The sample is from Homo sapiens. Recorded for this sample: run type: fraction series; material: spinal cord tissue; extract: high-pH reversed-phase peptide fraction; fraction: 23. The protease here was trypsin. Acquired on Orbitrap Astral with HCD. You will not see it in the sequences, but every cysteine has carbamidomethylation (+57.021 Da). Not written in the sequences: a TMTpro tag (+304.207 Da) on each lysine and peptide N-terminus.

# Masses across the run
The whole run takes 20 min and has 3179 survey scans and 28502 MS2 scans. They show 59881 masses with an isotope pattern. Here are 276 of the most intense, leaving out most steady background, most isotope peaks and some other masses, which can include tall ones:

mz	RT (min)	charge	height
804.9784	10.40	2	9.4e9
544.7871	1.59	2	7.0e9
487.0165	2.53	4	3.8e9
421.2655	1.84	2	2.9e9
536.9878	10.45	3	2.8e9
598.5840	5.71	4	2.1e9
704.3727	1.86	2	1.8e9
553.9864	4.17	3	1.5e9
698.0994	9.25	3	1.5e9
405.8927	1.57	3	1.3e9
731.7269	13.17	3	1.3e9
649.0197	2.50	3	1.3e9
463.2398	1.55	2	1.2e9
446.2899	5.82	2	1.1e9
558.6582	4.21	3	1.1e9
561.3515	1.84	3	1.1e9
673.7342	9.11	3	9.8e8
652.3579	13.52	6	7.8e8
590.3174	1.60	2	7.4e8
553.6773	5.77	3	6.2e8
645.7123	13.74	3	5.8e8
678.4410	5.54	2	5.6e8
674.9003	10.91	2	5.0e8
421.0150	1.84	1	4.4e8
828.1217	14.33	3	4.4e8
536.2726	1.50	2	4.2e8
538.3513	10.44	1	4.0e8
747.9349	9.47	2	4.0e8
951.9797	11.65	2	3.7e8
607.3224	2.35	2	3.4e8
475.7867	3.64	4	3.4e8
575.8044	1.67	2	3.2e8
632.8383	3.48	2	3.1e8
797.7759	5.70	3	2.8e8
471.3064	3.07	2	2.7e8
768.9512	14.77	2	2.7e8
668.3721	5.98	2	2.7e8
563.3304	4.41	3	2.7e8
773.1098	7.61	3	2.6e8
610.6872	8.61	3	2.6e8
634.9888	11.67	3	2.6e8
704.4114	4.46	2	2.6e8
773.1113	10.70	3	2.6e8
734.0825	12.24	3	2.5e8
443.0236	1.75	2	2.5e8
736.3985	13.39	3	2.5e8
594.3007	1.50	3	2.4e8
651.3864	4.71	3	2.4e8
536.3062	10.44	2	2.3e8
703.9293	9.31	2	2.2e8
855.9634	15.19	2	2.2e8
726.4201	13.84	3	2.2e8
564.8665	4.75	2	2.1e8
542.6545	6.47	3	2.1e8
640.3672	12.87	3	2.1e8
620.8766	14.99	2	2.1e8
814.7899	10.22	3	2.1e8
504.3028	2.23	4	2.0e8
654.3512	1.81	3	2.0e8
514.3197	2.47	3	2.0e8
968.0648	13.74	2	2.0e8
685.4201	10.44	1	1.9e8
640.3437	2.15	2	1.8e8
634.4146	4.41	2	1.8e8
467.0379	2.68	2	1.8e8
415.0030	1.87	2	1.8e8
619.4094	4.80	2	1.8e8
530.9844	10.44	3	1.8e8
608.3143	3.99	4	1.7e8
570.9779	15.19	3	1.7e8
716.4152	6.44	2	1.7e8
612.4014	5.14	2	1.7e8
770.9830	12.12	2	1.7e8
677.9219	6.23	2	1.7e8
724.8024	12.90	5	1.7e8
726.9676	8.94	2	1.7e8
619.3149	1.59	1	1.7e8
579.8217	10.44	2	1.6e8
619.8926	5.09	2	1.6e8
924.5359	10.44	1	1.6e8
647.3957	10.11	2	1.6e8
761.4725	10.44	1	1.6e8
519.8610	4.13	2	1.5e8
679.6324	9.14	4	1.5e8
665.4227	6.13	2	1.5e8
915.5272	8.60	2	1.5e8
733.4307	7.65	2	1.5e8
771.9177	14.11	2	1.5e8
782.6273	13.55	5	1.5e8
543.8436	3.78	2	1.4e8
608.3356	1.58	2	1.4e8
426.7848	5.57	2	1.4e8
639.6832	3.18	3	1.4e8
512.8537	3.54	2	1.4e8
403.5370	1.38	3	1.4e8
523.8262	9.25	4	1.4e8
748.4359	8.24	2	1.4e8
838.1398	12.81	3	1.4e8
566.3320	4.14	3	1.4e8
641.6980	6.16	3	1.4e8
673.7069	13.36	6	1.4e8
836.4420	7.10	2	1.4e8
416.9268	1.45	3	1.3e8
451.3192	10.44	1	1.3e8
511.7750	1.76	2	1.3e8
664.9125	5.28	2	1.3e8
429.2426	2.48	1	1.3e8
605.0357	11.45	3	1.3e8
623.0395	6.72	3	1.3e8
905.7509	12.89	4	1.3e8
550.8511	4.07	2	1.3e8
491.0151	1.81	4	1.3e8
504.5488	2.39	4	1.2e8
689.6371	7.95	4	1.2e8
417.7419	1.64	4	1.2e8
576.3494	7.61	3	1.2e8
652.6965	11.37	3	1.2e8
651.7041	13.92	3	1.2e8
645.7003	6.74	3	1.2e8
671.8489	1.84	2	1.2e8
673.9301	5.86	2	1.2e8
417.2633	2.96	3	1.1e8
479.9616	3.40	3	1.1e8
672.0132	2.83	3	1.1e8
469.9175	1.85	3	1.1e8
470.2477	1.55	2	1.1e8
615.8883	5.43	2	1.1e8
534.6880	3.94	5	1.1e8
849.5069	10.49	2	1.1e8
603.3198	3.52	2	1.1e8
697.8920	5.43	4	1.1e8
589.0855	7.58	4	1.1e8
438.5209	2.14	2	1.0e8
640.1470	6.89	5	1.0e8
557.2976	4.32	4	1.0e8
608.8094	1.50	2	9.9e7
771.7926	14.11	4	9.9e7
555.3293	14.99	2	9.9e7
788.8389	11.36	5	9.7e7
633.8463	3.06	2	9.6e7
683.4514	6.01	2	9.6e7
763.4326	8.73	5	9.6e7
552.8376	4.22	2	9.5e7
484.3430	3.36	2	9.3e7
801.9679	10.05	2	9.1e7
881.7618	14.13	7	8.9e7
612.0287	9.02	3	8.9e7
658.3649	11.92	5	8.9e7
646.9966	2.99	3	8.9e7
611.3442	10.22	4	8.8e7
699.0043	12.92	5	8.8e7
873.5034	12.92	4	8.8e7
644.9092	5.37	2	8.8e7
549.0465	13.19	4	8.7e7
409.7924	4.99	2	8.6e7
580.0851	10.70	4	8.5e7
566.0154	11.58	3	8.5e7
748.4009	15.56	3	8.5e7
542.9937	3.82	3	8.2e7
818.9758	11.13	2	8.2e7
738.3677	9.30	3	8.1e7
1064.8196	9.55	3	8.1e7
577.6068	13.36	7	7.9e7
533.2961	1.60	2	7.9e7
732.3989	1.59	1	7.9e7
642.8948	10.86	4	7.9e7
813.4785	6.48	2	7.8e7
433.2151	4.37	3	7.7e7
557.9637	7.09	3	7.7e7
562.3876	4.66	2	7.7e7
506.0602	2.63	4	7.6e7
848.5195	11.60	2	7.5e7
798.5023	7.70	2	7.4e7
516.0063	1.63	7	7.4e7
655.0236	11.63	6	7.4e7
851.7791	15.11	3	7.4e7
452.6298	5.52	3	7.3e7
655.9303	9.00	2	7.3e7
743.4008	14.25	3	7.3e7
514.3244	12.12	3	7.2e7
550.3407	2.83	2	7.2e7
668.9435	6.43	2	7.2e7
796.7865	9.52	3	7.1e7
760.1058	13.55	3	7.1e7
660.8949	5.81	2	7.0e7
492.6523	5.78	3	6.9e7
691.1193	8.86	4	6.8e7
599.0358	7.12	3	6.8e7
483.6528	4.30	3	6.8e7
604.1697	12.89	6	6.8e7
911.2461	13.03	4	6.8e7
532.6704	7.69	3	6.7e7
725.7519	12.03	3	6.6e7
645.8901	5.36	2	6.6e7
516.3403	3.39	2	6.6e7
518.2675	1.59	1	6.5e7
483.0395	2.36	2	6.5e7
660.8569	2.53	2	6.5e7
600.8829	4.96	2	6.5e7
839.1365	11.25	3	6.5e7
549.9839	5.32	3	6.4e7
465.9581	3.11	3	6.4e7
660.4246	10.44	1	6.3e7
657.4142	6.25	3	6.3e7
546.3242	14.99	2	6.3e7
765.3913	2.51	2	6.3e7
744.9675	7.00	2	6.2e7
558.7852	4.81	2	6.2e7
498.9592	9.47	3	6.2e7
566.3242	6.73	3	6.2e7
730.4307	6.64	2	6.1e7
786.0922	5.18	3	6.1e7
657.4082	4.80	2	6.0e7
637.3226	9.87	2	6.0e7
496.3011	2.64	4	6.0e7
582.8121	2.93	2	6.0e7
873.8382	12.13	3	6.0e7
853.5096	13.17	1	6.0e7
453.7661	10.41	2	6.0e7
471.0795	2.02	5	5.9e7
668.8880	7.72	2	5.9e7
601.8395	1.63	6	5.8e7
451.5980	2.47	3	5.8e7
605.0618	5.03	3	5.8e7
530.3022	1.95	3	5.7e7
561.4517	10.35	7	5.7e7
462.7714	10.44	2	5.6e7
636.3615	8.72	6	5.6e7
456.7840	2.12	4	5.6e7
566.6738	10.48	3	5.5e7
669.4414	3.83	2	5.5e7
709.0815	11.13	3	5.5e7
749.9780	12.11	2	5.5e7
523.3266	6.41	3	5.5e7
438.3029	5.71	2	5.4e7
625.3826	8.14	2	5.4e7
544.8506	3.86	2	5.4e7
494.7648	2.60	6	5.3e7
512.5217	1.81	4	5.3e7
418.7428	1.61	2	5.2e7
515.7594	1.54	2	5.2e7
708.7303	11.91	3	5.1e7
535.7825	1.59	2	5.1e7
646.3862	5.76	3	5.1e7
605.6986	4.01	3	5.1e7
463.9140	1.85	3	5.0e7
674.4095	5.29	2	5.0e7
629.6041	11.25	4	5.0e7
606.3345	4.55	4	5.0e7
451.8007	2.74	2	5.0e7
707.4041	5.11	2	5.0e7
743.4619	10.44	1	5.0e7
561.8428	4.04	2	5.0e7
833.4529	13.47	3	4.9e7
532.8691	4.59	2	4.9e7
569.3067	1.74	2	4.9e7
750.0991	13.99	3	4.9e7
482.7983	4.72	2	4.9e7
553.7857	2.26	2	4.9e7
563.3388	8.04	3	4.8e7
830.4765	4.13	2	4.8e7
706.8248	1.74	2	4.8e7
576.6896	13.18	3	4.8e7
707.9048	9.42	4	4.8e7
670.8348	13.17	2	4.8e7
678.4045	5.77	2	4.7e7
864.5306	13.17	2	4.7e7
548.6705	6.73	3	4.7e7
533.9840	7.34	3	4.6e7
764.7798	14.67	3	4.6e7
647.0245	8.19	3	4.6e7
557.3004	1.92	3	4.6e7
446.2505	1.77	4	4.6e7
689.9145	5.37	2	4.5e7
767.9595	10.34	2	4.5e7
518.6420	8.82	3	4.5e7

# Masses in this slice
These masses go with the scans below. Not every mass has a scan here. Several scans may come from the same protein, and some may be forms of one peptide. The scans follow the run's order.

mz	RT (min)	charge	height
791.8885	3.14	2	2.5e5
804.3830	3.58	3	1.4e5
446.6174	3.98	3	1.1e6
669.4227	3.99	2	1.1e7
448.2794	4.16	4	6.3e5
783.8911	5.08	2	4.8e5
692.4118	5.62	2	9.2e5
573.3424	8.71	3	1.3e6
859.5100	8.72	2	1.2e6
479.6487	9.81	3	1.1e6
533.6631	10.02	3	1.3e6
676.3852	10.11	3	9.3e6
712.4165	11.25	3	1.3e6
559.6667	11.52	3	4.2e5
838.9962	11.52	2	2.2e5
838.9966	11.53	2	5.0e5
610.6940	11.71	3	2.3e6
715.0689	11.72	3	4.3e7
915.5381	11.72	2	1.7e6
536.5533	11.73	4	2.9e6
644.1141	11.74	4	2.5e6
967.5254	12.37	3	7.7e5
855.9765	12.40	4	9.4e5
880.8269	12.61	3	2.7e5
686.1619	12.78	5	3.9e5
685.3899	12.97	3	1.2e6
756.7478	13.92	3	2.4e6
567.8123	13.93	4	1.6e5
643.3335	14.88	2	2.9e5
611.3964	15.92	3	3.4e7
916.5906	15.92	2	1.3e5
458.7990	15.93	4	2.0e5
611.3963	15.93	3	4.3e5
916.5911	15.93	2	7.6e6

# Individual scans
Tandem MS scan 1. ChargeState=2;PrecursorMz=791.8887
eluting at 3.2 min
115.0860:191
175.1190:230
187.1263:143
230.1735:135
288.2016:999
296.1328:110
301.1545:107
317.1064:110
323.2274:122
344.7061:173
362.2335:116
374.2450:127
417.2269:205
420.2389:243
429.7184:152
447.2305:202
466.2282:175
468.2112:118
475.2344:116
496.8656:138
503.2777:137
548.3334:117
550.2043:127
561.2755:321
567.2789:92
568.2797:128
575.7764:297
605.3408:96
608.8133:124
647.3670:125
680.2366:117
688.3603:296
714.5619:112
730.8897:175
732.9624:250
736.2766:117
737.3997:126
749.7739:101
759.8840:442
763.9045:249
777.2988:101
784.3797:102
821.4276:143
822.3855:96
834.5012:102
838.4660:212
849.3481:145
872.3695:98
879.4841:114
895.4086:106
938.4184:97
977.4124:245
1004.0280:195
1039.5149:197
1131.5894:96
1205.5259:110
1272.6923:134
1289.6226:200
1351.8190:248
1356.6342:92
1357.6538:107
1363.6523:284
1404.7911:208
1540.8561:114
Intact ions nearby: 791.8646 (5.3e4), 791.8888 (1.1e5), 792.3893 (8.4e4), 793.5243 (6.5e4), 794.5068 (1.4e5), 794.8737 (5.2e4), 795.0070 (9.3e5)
Proposed sequence: DM(+15.99)VNDGVEDLR (high, 99%)
Assigned peaks:
- y2+, 288.2016
- prec-CH4SO++, 759.8840
- y6+, 688.3603
- b1+, 420.2389
- y1+, 175.1190
- b2-CH4SO+, 503.2777
- b5+, 895.4086
- b2+, 567.2789

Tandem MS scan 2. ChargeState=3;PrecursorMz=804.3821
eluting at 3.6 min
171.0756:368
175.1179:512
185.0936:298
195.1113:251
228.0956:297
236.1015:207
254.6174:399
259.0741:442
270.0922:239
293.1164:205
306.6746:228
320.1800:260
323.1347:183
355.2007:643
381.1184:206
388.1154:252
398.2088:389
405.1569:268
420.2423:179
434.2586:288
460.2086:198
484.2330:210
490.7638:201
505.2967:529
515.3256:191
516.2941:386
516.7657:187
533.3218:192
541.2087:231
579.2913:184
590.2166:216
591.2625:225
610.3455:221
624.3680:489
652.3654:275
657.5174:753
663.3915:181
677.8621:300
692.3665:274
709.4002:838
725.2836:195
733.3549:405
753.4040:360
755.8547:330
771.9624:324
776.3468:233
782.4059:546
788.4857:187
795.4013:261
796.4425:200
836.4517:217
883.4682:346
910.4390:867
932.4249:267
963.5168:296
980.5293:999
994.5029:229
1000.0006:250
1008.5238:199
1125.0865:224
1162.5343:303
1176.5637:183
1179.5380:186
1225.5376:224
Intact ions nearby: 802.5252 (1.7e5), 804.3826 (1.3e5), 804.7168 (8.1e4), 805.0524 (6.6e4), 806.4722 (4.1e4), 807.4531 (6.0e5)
Proposed sequence: EAFEEM(+15.99)EGTSPSSPPPSGVR (high, 99%)
Assigned peaks:
- y10+, 980.5293
- b5+, 910.4390
- y7+, 709.4002
- y7++, 355.2007
- b2+, 505.2967
- y1+, 175.1179
- a3+, 624.3680
- y9+, 883.4682
- b1+, 434.2586
- b3+, 652.3654
- y7-NH3+, 692.3665
- y6++, 306.6746
- b8-H2O+, 1225.5376
- y10++, 490.7638
- y8+, 796.4425

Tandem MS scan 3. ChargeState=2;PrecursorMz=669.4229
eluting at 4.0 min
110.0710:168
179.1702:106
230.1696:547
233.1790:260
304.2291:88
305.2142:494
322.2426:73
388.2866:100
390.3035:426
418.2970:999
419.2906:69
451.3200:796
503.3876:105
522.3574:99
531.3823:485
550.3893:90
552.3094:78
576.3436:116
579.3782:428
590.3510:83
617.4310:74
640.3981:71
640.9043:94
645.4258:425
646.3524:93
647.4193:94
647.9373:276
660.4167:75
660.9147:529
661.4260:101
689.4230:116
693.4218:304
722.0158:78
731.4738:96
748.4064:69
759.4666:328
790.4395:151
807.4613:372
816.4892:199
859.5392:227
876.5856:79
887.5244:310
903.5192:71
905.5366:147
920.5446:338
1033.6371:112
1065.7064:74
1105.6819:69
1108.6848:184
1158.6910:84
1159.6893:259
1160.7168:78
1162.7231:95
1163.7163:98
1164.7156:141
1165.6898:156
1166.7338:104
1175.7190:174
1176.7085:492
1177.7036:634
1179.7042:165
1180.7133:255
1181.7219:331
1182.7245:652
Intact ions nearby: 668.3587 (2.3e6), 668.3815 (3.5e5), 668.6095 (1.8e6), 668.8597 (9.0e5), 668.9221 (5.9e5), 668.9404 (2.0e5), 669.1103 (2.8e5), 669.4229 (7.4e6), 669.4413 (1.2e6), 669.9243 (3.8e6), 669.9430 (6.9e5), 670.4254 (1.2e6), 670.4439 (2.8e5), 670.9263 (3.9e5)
Proposed sequence: LLNNGAK (high, 99%)
Assigned peaks:
- b1+, 418.2970
- y1+, 451.3200
- prec-NH3++, 660.9147
- cleaved tag, 305.2142
- b2+, 531.3823
- y3+, 579.3782
- a1+, 390.3035
- b3+, 645.4258
- y5+, 807.4613
- y6+, 920.5446
- b4+, 759.4666
- b6+, 887.5244
- y4+, 693.4218
- b5+, 816.4892
- y5-NH3+, 790.4395
- a2+, 503.3876
- y2+, 522.3574
- a4+, 731.4738
- prec-H2O++, 660.4167
- a3+, 617.4310
- y6-NH3+, 903.5192

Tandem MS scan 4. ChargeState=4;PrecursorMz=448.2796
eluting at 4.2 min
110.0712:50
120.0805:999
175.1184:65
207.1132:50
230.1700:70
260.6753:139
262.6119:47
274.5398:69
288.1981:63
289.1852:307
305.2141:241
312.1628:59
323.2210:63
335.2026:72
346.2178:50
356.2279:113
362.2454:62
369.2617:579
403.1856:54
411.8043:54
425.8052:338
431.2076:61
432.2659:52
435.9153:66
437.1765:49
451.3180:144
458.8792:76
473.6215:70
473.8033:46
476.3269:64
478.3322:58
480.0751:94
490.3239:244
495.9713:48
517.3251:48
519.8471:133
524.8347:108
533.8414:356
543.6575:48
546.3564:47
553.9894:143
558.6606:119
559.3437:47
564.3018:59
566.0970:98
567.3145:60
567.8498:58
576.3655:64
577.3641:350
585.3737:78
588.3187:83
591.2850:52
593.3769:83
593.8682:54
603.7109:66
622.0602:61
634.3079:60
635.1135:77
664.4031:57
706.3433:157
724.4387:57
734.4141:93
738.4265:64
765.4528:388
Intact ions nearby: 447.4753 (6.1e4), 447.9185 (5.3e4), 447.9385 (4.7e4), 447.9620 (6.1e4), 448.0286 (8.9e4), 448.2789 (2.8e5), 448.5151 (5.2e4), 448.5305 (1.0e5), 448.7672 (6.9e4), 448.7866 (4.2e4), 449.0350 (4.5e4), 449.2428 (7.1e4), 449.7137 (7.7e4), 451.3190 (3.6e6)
Proposed sequence: KIESFGS(-18.01)K (fairly high, 90%)
Assigned peaks:
- immonium F, 120.0805
- b1++, 369.2617
- b4++, 533.8414
- y3+, 577.3641
- b2++, 425.8052
- y3++, 289.1852
- b3++, 490.3239
- cleaved tag, 305.2141
- y1+, 451.3180
- y2++, 260.6753
- b4-H2O++, 524.8347
- y4+, 724.4387
- y3-H2O+, 559.3437

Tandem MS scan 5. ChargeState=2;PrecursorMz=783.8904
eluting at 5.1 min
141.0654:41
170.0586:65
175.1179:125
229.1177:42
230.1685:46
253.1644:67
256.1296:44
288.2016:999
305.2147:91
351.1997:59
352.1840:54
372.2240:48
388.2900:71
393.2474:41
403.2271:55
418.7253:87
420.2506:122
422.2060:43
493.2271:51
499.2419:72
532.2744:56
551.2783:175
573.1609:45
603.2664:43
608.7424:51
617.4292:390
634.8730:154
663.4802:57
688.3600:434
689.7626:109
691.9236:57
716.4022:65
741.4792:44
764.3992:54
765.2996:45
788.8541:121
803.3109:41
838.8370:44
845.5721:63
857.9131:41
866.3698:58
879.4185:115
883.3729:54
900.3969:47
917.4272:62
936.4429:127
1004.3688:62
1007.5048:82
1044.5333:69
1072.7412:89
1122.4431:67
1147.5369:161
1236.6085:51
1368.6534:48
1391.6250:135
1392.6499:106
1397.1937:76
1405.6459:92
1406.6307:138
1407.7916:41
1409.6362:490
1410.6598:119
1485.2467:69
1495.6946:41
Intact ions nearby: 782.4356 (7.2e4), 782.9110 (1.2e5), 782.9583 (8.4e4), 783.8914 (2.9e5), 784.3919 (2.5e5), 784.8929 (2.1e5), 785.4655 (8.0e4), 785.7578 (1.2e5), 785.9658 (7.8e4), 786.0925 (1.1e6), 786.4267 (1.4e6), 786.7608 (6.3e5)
Compared with scan 1, the neutral mass is about 16.00 Da lighter. The peaks in common include scan 1's y1+, y2+ and y6+. Shifted by that mass: that scan's b2+ to 551.2783, b5+ to 879.4185.
Proposed sequence: DMVNDGVEDLR (high, 99%)
Assigned peaks:
- y2+, 288.2016
- y6+, 688.3600
- b2+, 551.2783
- y10+, 1147.5369
- b6+, 936.4429
- y1+, 175.1179
- b5+, 879.4185
- b10+, 1392.6499
- cleaved tag, 305.2147
- y8+, 917.4272
- y4+, 532.2744
- y3+, 403.2271
- b4+, 764.3992
- y8-NH3+, 900.3969

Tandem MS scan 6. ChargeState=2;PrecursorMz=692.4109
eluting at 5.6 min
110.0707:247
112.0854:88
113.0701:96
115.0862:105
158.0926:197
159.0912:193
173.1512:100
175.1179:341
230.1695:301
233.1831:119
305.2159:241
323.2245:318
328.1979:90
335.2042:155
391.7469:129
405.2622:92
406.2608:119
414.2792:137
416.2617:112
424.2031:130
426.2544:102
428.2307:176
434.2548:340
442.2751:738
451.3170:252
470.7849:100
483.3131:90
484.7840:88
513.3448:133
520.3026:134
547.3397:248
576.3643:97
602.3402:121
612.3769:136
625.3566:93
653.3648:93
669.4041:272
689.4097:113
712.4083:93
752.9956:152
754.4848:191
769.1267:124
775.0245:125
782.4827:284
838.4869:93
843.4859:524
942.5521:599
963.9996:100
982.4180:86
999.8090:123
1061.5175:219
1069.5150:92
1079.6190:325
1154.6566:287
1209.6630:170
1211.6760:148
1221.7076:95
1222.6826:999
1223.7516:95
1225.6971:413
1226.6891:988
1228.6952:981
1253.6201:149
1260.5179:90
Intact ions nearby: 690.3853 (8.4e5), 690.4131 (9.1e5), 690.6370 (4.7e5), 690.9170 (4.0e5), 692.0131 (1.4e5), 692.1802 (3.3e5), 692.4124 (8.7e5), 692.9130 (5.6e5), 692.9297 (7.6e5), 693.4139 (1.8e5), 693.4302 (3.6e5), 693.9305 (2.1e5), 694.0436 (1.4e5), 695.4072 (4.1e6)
Proposed sequence: HVAGLWAGLR (high, 99%)
Assigned peaks:
- b1+, 442.2751
- y9+, 942.5521
- y8+, 843.4859
- y1+, 175.1179
- b5+, 782.4827
- b4+, 669.4041
- immonium H, 110.0707
- cleaved tag, 305.2159
- y1-NH3+, 158.0926
- immonium W, 159.0912
- a5+, 754.4848
- internal-AGLW, 428.2307
- a1+, 414.2792
- b3+, 612.3769
- b7++, 520.3026
- a2+, 513.3448
- b5++, 391.7469
- y5+, 602.3402
- y4+, 416.2617
- y3-NH3+, 328.1979
- immonium R-NH3, 112.0854
- b6++, 484.7840

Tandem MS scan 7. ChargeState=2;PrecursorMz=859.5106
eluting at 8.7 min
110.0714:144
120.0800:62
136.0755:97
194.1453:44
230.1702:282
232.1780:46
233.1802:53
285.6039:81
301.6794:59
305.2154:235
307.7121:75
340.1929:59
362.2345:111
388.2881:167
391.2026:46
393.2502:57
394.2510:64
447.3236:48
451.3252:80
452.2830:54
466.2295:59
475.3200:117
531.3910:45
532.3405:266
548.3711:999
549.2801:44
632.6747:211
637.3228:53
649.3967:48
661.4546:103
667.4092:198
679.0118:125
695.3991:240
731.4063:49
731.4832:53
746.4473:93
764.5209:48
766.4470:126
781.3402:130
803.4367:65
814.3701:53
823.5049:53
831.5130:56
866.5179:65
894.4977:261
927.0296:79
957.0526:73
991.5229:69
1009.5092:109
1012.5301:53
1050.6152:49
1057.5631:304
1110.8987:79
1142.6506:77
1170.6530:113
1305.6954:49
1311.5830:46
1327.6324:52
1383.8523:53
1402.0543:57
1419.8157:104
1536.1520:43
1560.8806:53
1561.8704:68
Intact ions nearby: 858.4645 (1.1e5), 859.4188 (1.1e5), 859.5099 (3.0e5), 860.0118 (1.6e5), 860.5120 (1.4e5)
Proposed sequence: GLGYAQYLPK (high, 99%)
Assigned peaks:
- y2+, 548.3711
- b7+, 1057.5631
- b3+, 532.3405
- b6+, 894.4977
- b4+, 695.3991
- cleaved tag, 305.2154
- a4+, 667.4092
- b5+, 766.4470
- b2+, 475.3200
- b8+, 1170.6530
- b1+, 362.2345
- y3+, 661.4546
- immonium Y, 136.0755
- y1+, 451.3252
- a8+, 1142.6506
- a2+, 447.3236

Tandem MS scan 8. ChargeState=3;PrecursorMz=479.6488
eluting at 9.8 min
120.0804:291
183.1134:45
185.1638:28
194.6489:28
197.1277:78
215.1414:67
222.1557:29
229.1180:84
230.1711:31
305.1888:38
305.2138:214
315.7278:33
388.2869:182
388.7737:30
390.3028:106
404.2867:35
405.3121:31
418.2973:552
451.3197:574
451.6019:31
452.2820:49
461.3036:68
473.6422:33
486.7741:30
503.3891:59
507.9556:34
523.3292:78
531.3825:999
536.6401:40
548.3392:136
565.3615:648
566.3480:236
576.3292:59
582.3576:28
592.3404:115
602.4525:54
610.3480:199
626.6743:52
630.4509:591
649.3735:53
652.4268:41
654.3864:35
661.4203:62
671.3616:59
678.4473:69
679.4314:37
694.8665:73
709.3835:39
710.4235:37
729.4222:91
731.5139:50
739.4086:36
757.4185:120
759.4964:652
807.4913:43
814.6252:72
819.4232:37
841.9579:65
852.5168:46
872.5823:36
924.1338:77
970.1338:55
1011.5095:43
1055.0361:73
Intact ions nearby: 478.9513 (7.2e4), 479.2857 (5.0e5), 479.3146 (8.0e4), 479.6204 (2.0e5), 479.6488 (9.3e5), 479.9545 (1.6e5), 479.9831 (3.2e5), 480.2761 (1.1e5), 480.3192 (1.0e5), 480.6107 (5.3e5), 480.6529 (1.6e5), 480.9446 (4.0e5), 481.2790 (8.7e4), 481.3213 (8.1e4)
Proposed sequence: ILVEINK (medium, 65%) / LLVELNK (very low, 35%)
Assigned peaks under the best match:
- b2+, 531.3825
- b4+, 759.4964
- y2+, 565.3615
- b3+, 630.4509
- y1+, 451.3197
- b1+, 418.2973
- cleaved tag, 305.2138
- y2-NH3+, 548.3392
- a1+, 390.3028
- internal-VE, 229.1180
- y3+, 678.4473
- y3-NH3+, 661.4203
- a2+, 503.3891
- a3+, 602.4525
- y4+, 807.4913
- b5+, 872.5823
- prec-H2O+++, 473.6422

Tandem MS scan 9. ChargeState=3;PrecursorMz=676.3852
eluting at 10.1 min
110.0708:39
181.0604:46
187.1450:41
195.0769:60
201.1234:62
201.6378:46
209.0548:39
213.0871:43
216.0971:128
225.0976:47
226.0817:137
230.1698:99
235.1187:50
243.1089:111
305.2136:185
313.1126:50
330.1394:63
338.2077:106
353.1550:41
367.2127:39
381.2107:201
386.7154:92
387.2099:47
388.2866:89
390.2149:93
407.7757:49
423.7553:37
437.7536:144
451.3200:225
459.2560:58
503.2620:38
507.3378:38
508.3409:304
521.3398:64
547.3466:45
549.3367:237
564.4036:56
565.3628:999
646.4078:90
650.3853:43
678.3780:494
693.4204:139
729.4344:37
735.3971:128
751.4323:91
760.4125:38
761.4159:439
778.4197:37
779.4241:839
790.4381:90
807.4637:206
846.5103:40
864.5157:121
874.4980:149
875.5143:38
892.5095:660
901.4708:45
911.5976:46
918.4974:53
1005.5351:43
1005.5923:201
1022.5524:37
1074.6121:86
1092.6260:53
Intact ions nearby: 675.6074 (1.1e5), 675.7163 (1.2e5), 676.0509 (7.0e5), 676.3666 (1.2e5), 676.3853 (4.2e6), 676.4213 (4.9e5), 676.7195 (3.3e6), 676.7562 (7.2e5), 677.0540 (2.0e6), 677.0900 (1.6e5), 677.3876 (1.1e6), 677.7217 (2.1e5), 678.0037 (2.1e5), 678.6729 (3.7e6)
Proposed sequence: PFETLLSQNQGGK (high, 99%)
Assigned peaks:
- y3+, 565.3628
- b4+, 779.4241
- b5+, 892.5095
- b3+, 678.3780
- b4-H2O+, 761.4159
- y2+, 508.3409
- b2+, 549.3367
- y1+, 451.3200
- y5+, 807.4637
- b6+, 1005.5923
- cleaved tag, 305.2136
- b5-H2O+, 874.4980
- y4+, 693.4204
- internal-SQ, 216.0971
- a5+, 864.5157
- internal-QN, 243.1089
- a4+, 751.4323
- y5-NH3+, 790.4381
- b7-H2O+, 1074.6121
- a2+, 521.3398
- internal-SQN, 330.1394
- internal-LS, 201.1234
- b7+, 1092.6260
- y6-NH3+, 918.4974
- y7-NH3+, 1005.5351
- a3+, 650.3853
- y7+, 1022.5524

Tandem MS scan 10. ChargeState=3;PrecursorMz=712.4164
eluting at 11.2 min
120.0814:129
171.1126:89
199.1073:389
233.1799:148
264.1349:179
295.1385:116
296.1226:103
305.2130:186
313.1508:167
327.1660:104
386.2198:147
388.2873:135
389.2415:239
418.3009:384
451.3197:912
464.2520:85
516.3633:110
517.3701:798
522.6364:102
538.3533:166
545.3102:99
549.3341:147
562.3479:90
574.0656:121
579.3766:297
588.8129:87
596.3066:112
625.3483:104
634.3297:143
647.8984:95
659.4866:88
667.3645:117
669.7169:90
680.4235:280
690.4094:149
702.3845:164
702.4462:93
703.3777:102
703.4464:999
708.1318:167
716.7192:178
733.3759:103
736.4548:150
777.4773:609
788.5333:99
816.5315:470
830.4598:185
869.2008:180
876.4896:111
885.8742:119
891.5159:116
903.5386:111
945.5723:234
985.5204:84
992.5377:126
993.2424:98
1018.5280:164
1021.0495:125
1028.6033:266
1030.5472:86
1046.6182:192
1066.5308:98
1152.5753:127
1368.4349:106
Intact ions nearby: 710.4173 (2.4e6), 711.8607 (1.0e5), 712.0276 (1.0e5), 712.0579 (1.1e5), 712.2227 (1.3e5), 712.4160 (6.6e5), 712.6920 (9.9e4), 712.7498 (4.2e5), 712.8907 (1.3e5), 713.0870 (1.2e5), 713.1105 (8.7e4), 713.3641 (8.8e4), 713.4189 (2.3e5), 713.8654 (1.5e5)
Proposed sequence: LVWIETPTNPTQK (high, 99%)
Assigned peaks:
- b3+, 703.4464
- y1+, 451.3197
- b2+, 517.3701
- y4+, 777.4773
- b4+, 816.5315
- internal-TP, 199.1073
- b1+, 418.3009
- y2+, 579.3766
- y3+, 680.4235
- b6-H2O+, 1028.6033
- y4++, 389.2415
- b5+, 945.5723
- b6+, 1046.6182
- cleaved tag, 305.2130
- internal-PTN, 313.1508
- internal-PTN-H2O, 295.1385
- y5+, 891.5159
- internal-PTQ, 327.1660
- y7++, 545.3102
- a4+, 788.5333
- y2-NH3+, 562.3479
- internal-TP-CO, 171.1126

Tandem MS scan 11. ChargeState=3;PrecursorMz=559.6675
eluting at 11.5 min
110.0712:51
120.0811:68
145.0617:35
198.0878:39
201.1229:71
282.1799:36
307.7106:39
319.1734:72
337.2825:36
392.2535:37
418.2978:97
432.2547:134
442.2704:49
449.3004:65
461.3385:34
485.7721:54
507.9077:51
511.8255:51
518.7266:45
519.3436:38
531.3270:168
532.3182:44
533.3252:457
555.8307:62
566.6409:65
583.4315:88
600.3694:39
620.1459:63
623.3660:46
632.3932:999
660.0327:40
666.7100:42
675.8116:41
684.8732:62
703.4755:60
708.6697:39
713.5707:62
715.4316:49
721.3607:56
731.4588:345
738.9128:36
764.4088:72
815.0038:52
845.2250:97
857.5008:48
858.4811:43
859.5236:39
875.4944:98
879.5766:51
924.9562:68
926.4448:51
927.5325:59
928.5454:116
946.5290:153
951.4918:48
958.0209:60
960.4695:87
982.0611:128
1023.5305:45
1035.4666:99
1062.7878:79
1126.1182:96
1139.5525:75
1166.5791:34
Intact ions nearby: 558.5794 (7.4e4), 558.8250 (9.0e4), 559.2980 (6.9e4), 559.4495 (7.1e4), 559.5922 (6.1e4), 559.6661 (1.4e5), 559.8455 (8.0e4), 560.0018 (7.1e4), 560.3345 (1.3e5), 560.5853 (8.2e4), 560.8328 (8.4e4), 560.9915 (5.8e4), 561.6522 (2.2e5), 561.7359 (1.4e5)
Proposed sequence: LDVVAGSVTVLSGR (high, 99%)
Assigned peaks:
- b3+, 632.3932
- b2+, 533.3252
- b4+, 731.4588
- y5+, 531.3270
- y10+, 946.5290
- y4+, 432.2547
- b7-H2O+, 928.5454
- y9+, 875.4944
- b1+, 418.2978
- y3+, 319.1734
- internal-VT, 201.1229
- y9-NH3+, 858.4811
- b6+, 859.5236
- internal-GS, 145.0617

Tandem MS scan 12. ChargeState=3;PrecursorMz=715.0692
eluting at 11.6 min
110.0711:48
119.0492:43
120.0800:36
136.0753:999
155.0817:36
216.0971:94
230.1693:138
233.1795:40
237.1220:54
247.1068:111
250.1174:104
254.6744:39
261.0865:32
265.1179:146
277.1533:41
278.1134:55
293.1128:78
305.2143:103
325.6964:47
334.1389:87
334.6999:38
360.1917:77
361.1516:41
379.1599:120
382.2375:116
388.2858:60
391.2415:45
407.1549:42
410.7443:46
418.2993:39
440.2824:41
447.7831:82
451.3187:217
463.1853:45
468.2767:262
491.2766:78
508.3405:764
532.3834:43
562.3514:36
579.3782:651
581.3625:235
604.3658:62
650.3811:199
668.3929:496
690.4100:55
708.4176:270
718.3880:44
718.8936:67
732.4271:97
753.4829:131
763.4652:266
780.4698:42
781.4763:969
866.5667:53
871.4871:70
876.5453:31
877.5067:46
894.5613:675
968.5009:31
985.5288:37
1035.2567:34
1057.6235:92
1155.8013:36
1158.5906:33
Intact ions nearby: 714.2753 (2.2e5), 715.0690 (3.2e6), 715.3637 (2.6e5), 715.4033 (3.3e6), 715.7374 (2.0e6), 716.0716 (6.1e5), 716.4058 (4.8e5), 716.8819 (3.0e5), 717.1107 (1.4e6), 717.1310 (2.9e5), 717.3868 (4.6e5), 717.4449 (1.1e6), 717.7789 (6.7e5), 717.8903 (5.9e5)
Proposed sequence: YISLIYTNYEAGK (high, 99%)
Assigned peaks:
- immonium Y, 136.0753
- b4+, 781.4763
- y2+, 508.3405
- b5+, 894.5613
- y3+, 579.3782
- b3+, 668.3929
- y4+, 708.4176
- b4-H2O+, 763.4652
- b1+, 468.2767
- b2+, 581.3625
- y1+, 451.3187
- b3-H2O+, 650.3811
- internal-YT, 265.1179
- a4+, 753.4829
- internal-YTN, 379.1599
- internal-YT-H2O, 247.1068
- internal-NY-CO, 250.1174
- cleaved tag, 305.2143
- internal-TN, 216.0971
- b6+, 1057.6235
- internal-YE, 293.1128
- y5+, 871.4871
- internal-NY, 278.1134
- y4-H2O+, 690.4100
- internal-YT-CO, 237.1220
- a5+, 866.5667
- internal-NYE, 407.1549
- internal-YTN-H2O, 361.1516
- internal-IY, 277.1533
- a1+, 440.2824
- y2++, 254.6744
- y6+, 985.5288
- y3-NH3+, 562.3514
- y6-NH3+, 968.5009
- b5-H2O+, 876.5453

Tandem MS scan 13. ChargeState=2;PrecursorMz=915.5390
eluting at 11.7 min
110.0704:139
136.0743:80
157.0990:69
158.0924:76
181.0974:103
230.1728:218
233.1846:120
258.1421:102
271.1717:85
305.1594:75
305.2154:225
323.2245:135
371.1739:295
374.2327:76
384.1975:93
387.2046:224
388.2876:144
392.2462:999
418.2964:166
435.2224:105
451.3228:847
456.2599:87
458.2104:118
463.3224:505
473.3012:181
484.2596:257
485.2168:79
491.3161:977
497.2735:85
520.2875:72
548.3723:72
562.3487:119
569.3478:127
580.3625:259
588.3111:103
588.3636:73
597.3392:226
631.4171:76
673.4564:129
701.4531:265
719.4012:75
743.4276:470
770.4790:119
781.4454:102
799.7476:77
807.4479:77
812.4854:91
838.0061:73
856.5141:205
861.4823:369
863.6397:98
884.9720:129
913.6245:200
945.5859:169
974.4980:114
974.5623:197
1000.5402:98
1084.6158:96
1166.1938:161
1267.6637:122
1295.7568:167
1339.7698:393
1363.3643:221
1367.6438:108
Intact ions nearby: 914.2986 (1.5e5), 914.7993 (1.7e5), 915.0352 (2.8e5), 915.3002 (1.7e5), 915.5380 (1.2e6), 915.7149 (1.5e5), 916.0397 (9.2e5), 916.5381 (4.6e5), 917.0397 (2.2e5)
Proposed sequence: SVPLCILYEK (high, 99%)
Assigned peaks:
- b1+, 392.2462
- b2+, 491.3161
- y1+, 451.3228
- a2+, 463.3224
- y3+, 743.4276
- y8+, 1339.7698
- b5+, 861.4823
- internal-PLC, 371.1739
- b4+, 701.4531
- y2+, 580.3625
- internal-PLCI, 484.2596
- cleaved tag, 305.2154
- internal-LCI, 387.2046
- y4+, 856.5141
- b6+, 974.5623
- b2-H2O+, 473.3012
- a4+, 673.4564
- y2-H2O+, 562.3487
- immonium Y, 136.0743
- b3+, 588.3636

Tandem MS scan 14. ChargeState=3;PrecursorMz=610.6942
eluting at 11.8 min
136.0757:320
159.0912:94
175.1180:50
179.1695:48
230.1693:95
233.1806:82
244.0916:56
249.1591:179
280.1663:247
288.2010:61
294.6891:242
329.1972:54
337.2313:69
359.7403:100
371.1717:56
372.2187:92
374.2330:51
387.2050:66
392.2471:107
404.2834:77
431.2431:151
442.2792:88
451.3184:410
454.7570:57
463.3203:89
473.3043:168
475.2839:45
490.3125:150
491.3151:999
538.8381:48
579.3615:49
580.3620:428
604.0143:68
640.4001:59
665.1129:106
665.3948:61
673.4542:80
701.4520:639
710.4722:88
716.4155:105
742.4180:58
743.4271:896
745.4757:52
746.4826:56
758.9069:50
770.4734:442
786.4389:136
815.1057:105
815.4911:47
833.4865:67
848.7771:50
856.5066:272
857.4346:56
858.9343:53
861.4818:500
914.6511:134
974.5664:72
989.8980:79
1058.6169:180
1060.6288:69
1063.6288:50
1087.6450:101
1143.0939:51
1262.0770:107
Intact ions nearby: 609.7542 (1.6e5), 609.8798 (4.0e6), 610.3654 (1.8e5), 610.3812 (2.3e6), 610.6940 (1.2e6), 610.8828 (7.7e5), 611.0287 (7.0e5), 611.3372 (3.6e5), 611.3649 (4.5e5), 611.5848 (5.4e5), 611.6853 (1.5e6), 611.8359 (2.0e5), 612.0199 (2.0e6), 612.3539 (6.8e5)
Same neutral mass as scan 13, in a different charge state and at about the same time. Recurring here: that scan's b2+, b4+, b5+, b6+, y1+, y2+, y3+ and y4+.
Proposed sequence: SVPLCILYEK (high, 99%)
Assigned peaks:
- b2+, 491.3151
- y3+, 743.4271
- b4+, 701.4520
- b5+, 861.4818
- y2+, 580.3620
- y1+, 451.3184
- immonium Y, 136.0757
- y4+, 856.5066
- b2-H2O+, 473.3043
- b1+, 392.2471
- b7+, 1087.6450
- y3++, 372.2187
- a2+, 463.3203
- a4+, 673.4542
- b6+, 974.5664
- a5+, 833.4865
- internal-LCI, 387.2050
- internal-PLC, 371.1717

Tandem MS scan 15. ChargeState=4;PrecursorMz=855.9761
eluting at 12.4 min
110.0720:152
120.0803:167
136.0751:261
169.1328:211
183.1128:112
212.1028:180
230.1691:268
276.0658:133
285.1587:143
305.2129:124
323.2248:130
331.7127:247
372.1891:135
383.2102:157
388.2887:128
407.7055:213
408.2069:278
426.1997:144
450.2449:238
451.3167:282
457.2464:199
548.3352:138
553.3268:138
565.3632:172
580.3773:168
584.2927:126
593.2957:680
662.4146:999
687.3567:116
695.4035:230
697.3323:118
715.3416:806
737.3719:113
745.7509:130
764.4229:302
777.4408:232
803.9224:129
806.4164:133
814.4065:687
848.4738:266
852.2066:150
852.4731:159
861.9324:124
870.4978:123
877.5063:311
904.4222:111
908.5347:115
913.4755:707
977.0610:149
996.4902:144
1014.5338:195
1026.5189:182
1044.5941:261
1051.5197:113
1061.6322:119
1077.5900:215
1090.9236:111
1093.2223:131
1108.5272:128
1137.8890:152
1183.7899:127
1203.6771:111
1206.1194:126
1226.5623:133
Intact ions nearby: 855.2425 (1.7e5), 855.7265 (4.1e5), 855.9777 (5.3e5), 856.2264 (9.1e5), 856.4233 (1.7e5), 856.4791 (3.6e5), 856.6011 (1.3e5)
Proposed sequence: CSYVVTNGLGINVFKDPVADPNK with an M+1 precursor (high, 99%)
Assigned peaks:
- y3+, 662.4146
- b3+, 715.3416
- b5+, 913.4755
- b4+, 814.4065
- y1+, 451.3167
- y5+, 848.4738
- immonium Y, 136.0751
- y7+, 1044.5941
- y3++, 331.7127
- y4+, 777.4408
- internal-FKD, 695.4035
- b6+, 1014.5338
- internal-PN, 212.1028
- y2+, 565.3632
- internal-FK, 580.3773
- immonium F, 120.0803
- y2-NH3+, 548.3352
- internal-VTNG, 372.1891
- cleaved tag, 305.2129
- y14++, 1061.6322
- b3-H2O+, 697.3323
- a3+, 687.3567
- y17++, 1203.6771

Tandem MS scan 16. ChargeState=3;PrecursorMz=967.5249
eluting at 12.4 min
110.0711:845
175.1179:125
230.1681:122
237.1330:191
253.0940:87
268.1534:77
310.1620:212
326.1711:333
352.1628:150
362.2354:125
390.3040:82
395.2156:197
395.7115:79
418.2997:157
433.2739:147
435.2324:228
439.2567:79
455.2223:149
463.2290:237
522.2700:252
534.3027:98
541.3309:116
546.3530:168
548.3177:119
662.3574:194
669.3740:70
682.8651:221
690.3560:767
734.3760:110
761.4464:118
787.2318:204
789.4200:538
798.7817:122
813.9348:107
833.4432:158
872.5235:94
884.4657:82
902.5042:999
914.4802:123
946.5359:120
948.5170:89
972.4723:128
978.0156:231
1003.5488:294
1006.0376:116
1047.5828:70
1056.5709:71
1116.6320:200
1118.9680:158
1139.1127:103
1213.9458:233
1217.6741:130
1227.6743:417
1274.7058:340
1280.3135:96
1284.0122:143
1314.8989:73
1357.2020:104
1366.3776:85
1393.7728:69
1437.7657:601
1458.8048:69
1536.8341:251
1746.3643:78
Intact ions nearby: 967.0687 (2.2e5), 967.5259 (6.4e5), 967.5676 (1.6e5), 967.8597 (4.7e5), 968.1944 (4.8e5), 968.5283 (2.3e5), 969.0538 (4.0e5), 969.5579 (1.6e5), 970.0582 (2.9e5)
Proposed sequence: GCPAVLPIDHVYGTLGIVGATTTQR (high, 99%)
Assigned peaks:
- b6+, 902.5042
- immonium H, 110.0711
- b4+, 690.3560
- y14+, 1437.7657
- b5+, 789.4200
- b9+, 1227.6743
- y13+, 1274.7058
- internal-PID, 326.1711
- y10+, 1003.5488
- b2+, 522.2700
- y15+, 1536.8341
- internal-PIDH, 463.2290
- b16++, 978.0156
- b10++, 682.8651
- y11+, 1116.6320
- a4+, 662.3574
- internal-HV, 237.1330
- y8+, 833.4432
- internal-DHV, 352.1628
- y12+, 1217.6741
- b1+, 362.2354
- y1+, 175.1179
- y9+, 946.5359
- y7+, 734.3760
- b12++, 813.9348
- b20-H2O++, 1139.1127
- internal-DH, 253.0940
- internal-LPID, 439.2567
- y20++, 1056.5709

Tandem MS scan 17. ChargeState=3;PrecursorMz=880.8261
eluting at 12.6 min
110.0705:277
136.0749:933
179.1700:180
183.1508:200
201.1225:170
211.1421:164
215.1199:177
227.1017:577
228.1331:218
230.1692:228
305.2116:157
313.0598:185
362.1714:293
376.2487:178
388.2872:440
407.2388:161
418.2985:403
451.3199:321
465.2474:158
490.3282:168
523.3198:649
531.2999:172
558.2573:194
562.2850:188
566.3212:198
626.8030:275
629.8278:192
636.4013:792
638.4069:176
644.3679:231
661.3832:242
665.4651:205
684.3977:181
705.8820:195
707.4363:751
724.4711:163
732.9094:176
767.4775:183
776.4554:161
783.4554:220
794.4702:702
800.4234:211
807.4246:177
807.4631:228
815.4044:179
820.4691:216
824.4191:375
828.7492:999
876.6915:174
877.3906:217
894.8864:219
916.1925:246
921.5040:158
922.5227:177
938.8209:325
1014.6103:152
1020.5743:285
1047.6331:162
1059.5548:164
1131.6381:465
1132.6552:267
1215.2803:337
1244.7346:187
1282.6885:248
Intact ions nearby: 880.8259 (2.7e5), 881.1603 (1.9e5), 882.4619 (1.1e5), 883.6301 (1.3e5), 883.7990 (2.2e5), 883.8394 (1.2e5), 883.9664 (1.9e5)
Proposed sequence: AFLASPEYVNLPINGNGKQ (high, 98%)
Assigned peaks:
- immonium Y, 136.0749
- b3+, 636.4013
- b4+, 707.4363
- b5+, 794.4702
- b2+, 523.3198
- y8+, 1131.6381
- b7+, 1020.5743
- b9+, 1282.6885
- y5+, 807.4631
- y8++, 566.3212
- y9+, 1244.7346
- b1+, 376.2487
- b5-H2O+, 776.4554
- y6+, 921.5040
- cleaved tag, 305.2116

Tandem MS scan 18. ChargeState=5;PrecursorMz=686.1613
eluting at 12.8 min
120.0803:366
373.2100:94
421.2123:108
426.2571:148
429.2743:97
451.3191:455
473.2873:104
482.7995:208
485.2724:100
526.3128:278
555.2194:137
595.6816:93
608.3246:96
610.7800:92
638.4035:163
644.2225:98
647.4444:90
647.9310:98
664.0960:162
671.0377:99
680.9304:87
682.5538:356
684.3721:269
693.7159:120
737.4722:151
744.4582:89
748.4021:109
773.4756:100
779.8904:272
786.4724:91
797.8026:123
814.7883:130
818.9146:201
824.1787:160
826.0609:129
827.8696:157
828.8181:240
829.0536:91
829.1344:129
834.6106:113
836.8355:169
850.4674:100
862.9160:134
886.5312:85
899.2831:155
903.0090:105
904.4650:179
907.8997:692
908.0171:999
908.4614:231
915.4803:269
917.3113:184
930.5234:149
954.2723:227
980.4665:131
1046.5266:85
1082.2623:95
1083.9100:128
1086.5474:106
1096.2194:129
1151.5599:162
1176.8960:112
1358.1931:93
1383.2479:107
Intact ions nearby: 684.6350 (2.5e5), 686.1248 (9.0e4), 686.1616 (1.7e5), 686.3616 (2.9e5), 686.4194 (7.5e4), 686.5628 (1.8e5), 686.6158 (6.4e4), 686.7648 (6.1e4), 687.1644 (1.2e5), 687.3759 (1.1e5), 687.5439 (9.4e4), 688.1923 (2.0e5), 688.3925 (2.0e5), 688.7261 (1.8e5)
Proposed sequence: HVGPGVLSMANAGPNTN(+0.98)GSQFFICTIK (medium, 65%)
Assigned peaks:
- y1+, 451.3191
- immonium F, 120.0803
- prec-H2O^5, 682.5538
- b8++, 526.3128
- b11++, 684.3721
- b7++, 482.7995
- b16++, 904.4650
- b6++, 426.2571
- b13++, 748.4021
- y3-H2O+, 647.4444

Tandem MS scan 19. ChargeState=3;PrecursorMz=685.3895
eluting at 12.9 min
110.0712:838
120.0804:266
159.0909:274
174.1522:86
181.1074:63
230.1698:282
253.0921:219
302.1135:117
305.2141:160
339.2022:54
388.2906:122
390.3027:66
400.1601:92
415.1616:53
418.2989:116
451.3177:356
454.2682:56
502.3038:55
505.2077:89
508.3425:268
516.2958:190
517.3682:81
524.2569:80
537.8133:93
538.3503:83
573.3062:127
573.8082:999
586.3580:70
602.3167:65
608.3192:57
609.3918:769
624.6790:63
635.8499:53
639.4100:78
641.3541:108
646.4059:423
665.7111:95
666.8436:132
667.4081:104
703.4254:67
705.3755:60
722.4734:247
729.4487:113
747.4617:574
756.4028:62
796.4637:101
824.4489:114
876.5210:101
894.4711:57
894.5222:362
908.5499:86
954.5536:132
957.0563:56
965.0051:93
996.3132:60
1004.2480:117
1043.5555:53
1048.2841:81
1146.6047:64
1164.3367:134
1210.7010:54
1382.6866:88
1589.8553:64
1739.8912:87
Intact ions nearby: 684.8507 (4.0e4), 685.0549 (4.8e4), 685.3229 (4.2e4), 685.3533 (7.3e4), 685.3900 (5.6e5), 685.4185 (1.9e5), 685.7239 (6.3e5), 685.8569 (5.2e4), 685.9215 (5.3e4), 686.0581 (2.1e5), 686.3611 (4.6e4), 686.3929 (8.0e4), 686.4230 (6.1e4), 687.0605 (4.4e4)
Proposed sequence: LVETFHDWITGK (high, 99%)
Assigned peaks:
- b7++, 573.8082
- immonium H, 110.0712
- y3+, 609.3918
- b4+, 747.4617
- b3+, 646.4059
- b5+, 894.5222
- y1+, 451.3177
- immonium W, 159.0909
- y2+, 508.3425
- immonium F, 120.0804
- y4+, 722.4734
- internal-HD, 253.0921
- b6++, 516.2958
- cleaved tag, 305.2141
- b8++, 666.8436
- internal-DW, 302.1135
- b1+, 418.2989
- b4-H2O+, 729.4487
- b5-H2O+, 876.5210
- internal-FHD, 400.1601
- y5+, 908.5499
- b2+, 517.3682
- a1+, 390.3027
- b7+, 1146.6047

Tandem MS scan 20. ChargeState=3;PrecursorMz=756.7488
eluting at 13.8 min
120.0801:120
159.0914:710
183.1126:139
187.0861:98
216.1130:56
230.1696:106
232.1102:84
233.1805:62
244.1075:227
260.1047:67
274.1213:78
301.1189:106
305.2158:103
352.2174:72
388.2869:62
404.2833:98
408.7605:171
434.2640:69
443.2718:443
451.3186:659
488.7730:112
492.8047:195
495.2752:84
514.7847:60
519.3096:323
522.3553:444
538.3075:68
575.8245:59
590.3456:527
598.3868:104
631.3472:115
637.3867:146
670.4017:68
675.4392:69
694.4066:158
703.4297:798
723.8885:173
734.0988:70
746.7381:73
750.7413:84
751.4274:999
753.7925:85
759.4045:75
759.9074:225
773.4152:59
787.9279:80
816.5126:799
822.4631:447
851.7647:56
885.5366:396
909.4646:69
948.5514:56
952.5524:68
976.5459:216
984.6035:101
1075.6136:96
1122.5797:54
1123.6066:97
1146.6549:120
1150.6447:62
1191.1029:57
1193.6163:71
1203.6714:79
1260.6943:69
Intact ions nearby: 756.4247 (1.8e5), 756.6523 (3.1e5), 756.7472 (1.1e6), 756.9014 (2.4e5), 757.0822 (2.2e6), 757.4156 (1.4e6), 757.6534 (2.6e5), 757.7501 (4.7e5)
Proposed sequence: VDAILCVAGGWAGGN(+0.98)AK (high, 99%)
Assigned peaks:
- y5+, 751.4274
- b5+, 816.5126
- b4+, 703.4297
- immonium W, 159.0914
- y1+, 451.3186
- b3+, 590.3456
- y6+, 822.4631
- y2+, 522.3553
- b2+, 519.3096
- internal-GW, 244.1075
- b6+, 976.5459
- y4+, 694.4066
- y3+, 637.3867
- b8+, 1146.6549
- cleaved tag, 305.2158
- b1+, 404.2833
- b7+, 1075.6136
- prec-H2O+++, 750.7413
- internal-CV-CO, 232.1102
- b9+, 1203.6714
- internal-LC, 274.1213
- y10+, 1193.6163
- a4+, 675.4392
- b10+, 1260.6943
- internal-CV, 260.1047
- a6+, 948.5514
- internal-GW-CO, 216.1130
- y9+, 1122.5797

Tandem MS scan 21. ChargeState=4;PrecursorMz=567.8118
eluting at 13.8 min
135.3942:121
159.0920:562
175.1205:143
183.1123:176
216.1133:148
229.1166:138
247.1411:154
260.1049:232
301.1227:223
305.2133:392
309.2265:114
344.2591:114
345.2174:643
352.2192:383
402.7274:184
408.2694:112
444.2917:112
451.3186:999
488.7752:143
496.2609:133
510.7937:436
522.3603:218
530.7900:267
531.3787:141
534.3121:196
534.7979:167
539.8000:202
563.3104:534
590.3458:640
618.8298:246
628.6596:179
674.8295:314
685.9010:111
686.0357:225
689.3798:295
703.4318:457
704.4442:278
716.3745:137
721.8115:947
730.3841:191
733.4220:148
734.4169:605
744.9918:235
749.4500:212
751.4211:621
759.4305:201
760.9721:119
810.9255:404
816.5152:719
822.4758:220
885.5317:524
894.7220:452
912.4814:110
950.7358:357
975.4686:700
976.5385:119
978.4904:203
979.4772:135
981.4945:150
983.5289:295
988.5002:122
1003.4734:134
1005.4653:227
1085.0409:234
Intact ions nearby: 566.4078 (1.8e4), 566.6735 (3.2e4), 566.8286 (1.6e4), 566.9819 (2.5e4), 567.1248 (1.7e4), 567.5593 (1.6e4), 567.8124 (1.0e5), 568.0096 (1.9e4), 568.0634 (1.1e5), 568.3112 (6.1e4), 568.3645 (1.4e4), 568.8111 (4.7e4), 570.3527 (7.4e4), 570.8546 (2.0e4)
Same neutral mass as scan 20, at another charge and at about the same time. Shared peaks include scan 20's b3+, b4+, b5+, b6+, y1+, y2+, y5+ and y6+.
Proposed sequence: VDAILCVAGGWAGGN(+0.98)AK (fairly high, 95%)
Assigned peaks:
- y1+, 451.3186
- b5+, 816.5152
- b3+, 590.3458
- y5+, 751.4211
- immonium W, 159.0920
- prec-H2O++++, 563.3104
- b4+, 703.4318
- cleaved tag, 305.2133
- y6+, 822.4758
- y2+, 522.3603
- y7-NH3++, 496.2609
- b6+, 976.5385

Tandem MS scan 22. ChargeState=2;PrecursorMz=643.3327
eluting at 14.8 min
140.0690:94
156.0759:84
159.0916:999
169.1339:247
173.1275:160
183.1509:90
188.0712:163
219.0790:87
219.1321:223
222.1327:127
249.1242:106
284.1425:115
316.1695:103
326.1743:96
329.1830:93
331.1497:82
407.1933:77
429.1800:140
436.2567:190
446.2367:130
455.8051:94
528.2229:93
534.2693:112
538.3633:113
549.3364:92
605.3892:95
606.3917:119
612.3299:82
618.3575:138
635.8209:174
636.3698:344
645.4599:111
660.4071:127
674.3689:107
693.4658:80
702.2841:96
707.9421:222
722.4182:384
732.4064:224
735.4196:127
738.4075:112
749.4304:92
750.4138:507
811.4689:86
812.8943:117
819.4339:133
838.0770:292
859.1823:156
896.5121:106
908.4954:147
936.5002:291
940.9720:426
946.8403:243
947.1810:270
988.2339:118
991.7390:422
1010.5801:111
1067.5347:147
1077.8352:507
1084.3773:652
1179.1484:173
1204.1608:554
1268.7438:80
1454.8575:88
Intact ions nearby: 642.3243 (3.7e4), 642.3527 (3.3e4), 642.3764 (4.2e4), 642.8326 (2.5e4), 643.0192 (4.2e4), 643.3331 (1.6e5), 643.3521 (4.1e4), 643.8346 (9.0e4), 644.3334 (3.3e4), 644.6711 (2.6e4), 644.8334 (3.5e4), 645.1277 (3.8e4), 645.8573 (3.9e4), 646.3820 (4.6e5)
Proposed sequence: MLSNWMSI (high, 99%)
Assigned peaks:
- immonium W, 159.0916
- b4+, 750.4138
- a4+, 722.4182
- b3+, 636.3698
- b5+, 936.5002
- b4-H2O+, 732.4064
- y2+, 219.1321
- b1+, 436.2567
- b6+, 1067.5347
- a5+, 908.4954
- b3-H2O+, 618.3575
- b2+, 549.3364

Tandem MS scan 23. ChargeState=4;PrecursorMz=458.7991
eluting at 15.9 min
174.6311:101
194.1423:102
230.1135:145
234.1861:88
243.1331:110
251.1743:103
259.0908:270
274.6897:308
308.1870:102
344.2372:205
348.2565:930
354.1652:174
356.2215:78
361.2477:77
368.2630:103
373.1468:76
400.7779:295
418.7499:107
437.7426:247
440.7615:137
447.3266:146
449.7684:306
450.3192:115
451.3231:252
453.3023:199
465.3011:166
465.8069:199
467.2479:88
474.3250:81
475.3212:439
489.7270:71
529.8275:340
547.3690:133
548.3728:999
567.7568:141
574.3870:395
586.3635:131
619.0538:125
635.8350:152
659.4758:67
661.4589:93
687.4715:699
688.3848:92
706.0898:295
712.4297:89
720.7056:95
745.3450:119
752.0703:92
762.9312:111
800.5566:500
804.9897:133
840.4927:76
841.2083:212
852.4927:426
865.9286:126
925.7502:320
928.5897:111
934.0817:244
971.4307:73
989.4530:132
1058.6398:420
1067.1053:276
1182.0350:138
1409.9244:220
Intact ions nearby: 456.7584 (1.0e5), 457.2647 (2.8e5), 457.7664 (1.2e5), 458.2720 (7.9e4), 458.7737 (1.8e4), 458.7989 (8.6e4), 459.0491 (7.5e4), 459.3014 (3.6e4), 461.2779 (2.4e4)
Proposed sequence: GIVLLEELLPK (high, 99%)
Assigned peaks:
- y2+, 548.3728
- b4+, 687.4715
- b5+, 800.5566
- b2+, 475.3212
- b7+, 1058.6398
- b3+, 574.3870
- y2++, 274.6897
- y1+, 451.3231
- a2+, 447.3266
- y3+, 661.4589
- a4+, 659.4758

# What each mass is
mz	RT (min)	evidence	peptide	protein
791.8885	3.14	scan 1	DM(+15.99)VNDGVEDLR	GSTP1
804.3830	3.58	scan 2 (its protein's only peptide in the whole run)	EAFEEM(+15.99)EGTSPSSPPPSGVR	TNS1 (rests on one peptide)
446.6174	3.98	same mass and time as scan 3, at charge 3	LLNNGAK	AKR1B1
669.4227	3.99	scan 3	LLNNGAK	AKR1B1
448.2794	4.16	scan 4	KIESFGS(-18.01)K	PPIF
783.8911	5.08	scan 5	DMVNDGVEDLR	GSTP1
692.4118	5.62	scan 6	HVAGLWAGLR	EMILIN1
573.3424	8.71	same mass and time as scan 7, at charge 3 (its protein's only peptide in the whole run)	GLGYAQYLPK	AFG3L2 (rests on one peptide)
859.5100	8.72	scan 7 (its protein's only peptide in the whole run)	GLGYAQYLPK	AFG3L2 (rests on one peptide)
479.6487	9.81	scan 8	ILVEINK (I or L uncertain)	PLXNB2 (or a close relative)
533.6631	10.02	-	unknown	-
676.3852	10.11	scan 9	PFETLLSQNQGGK	GSTP1
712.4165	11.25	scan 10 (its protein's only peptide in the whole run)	LVWIETPTNPTQK	CTH (rests on one peptide)
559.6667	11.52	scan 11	LDVVAGSVTVLSGR	EMILIN1
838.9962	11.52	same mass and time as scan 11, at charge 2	LDVVAGSVTVLSGR	EMILIN1
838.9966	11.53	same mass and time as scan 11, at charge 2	LDVVAGSVTVLSGR	EMILIN1
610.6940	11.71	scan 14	SVPLCILYEK	TGM2
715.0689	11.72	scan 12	YISLIYTNYEAGK	GSTP1
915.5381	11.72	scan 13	SVPLCILYEK	TGM2
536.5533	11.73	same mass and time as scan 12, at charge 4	YISLIYTNYEAGK	GSTP1
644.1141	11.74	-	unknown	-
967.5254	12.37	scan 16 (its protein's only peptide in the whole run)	GCPAVLPIDHVYGTLGIVGATTTQR	POSTN (rests on one peptide)
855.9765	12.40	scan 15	CSYVVTNGLGINVFKDPVADPNK with an M+1 precursor	NAMPT
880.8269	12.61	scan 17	AFLASPEYVNLPINGNGKQ	GSTP1
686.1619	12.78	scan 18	HVGPGVLSMANAGPNTN(+0.98)GSQFFICTIK (uncertain)	PPIF, if the peptide is right
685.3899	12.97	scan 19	LVETFHDWITGK	QDPR
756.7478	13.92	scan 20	VDAILCVAGGWAGGN(+0.98)AK	QDPR
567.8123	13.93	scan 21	VDAILCVAGGWAGGN(+0.98)AK	QDPR
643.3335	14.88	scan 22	MLSNWMSI	PLXNB2
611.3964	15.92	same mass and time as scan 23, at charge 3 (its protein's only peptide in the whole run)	GIVLLEELLPK	FIS1 (rests on one peptide)
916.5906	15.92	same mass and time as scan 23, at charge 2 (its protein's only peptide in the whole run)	GIVLLEELLPK	FIS1 (rests on one peptide)
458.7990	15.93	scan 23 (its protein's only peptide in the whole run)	GIVLLEELLPK	FIS1 (rests on one peptide)
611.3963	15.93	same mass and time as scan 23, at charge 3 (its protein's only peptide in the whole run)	GIVLLEELLPK	FIS1 (rests on one peptide)
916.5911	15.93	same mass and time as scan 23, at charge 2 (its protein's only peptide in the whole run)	GIVLLEELLPK	FIS1 (rests on one peptide)

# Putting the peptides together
- Scans 1, 5, 9, 12 and 17: 4 peptides of Glutathione S-transferase P (GSTP1, P09211). These scans cover residues 91-101, 104-116, 129-141 and 192-210 of its 210 residues.
- Scans 6 and 11: 2 peptides of EMILIN-1 (EMILIN1, Q9Y6C2). These scans cover residues 369-382 and 754-763 of its 1016 residues.
- Scans 8 and 22: 2 peptides of Plexin-B2 (PLXNB2, O15031). These scans cover residues 432-438 and 1400-1407 of its 1838 residues. 1 of the peptides could also come from a close relative.
- Scans 19, 20 and 21: 2 peptides of Dihydropteridine reductase (QDPR, P09417). These scans cover residues 80-96 and 208-219 of its 244 residues.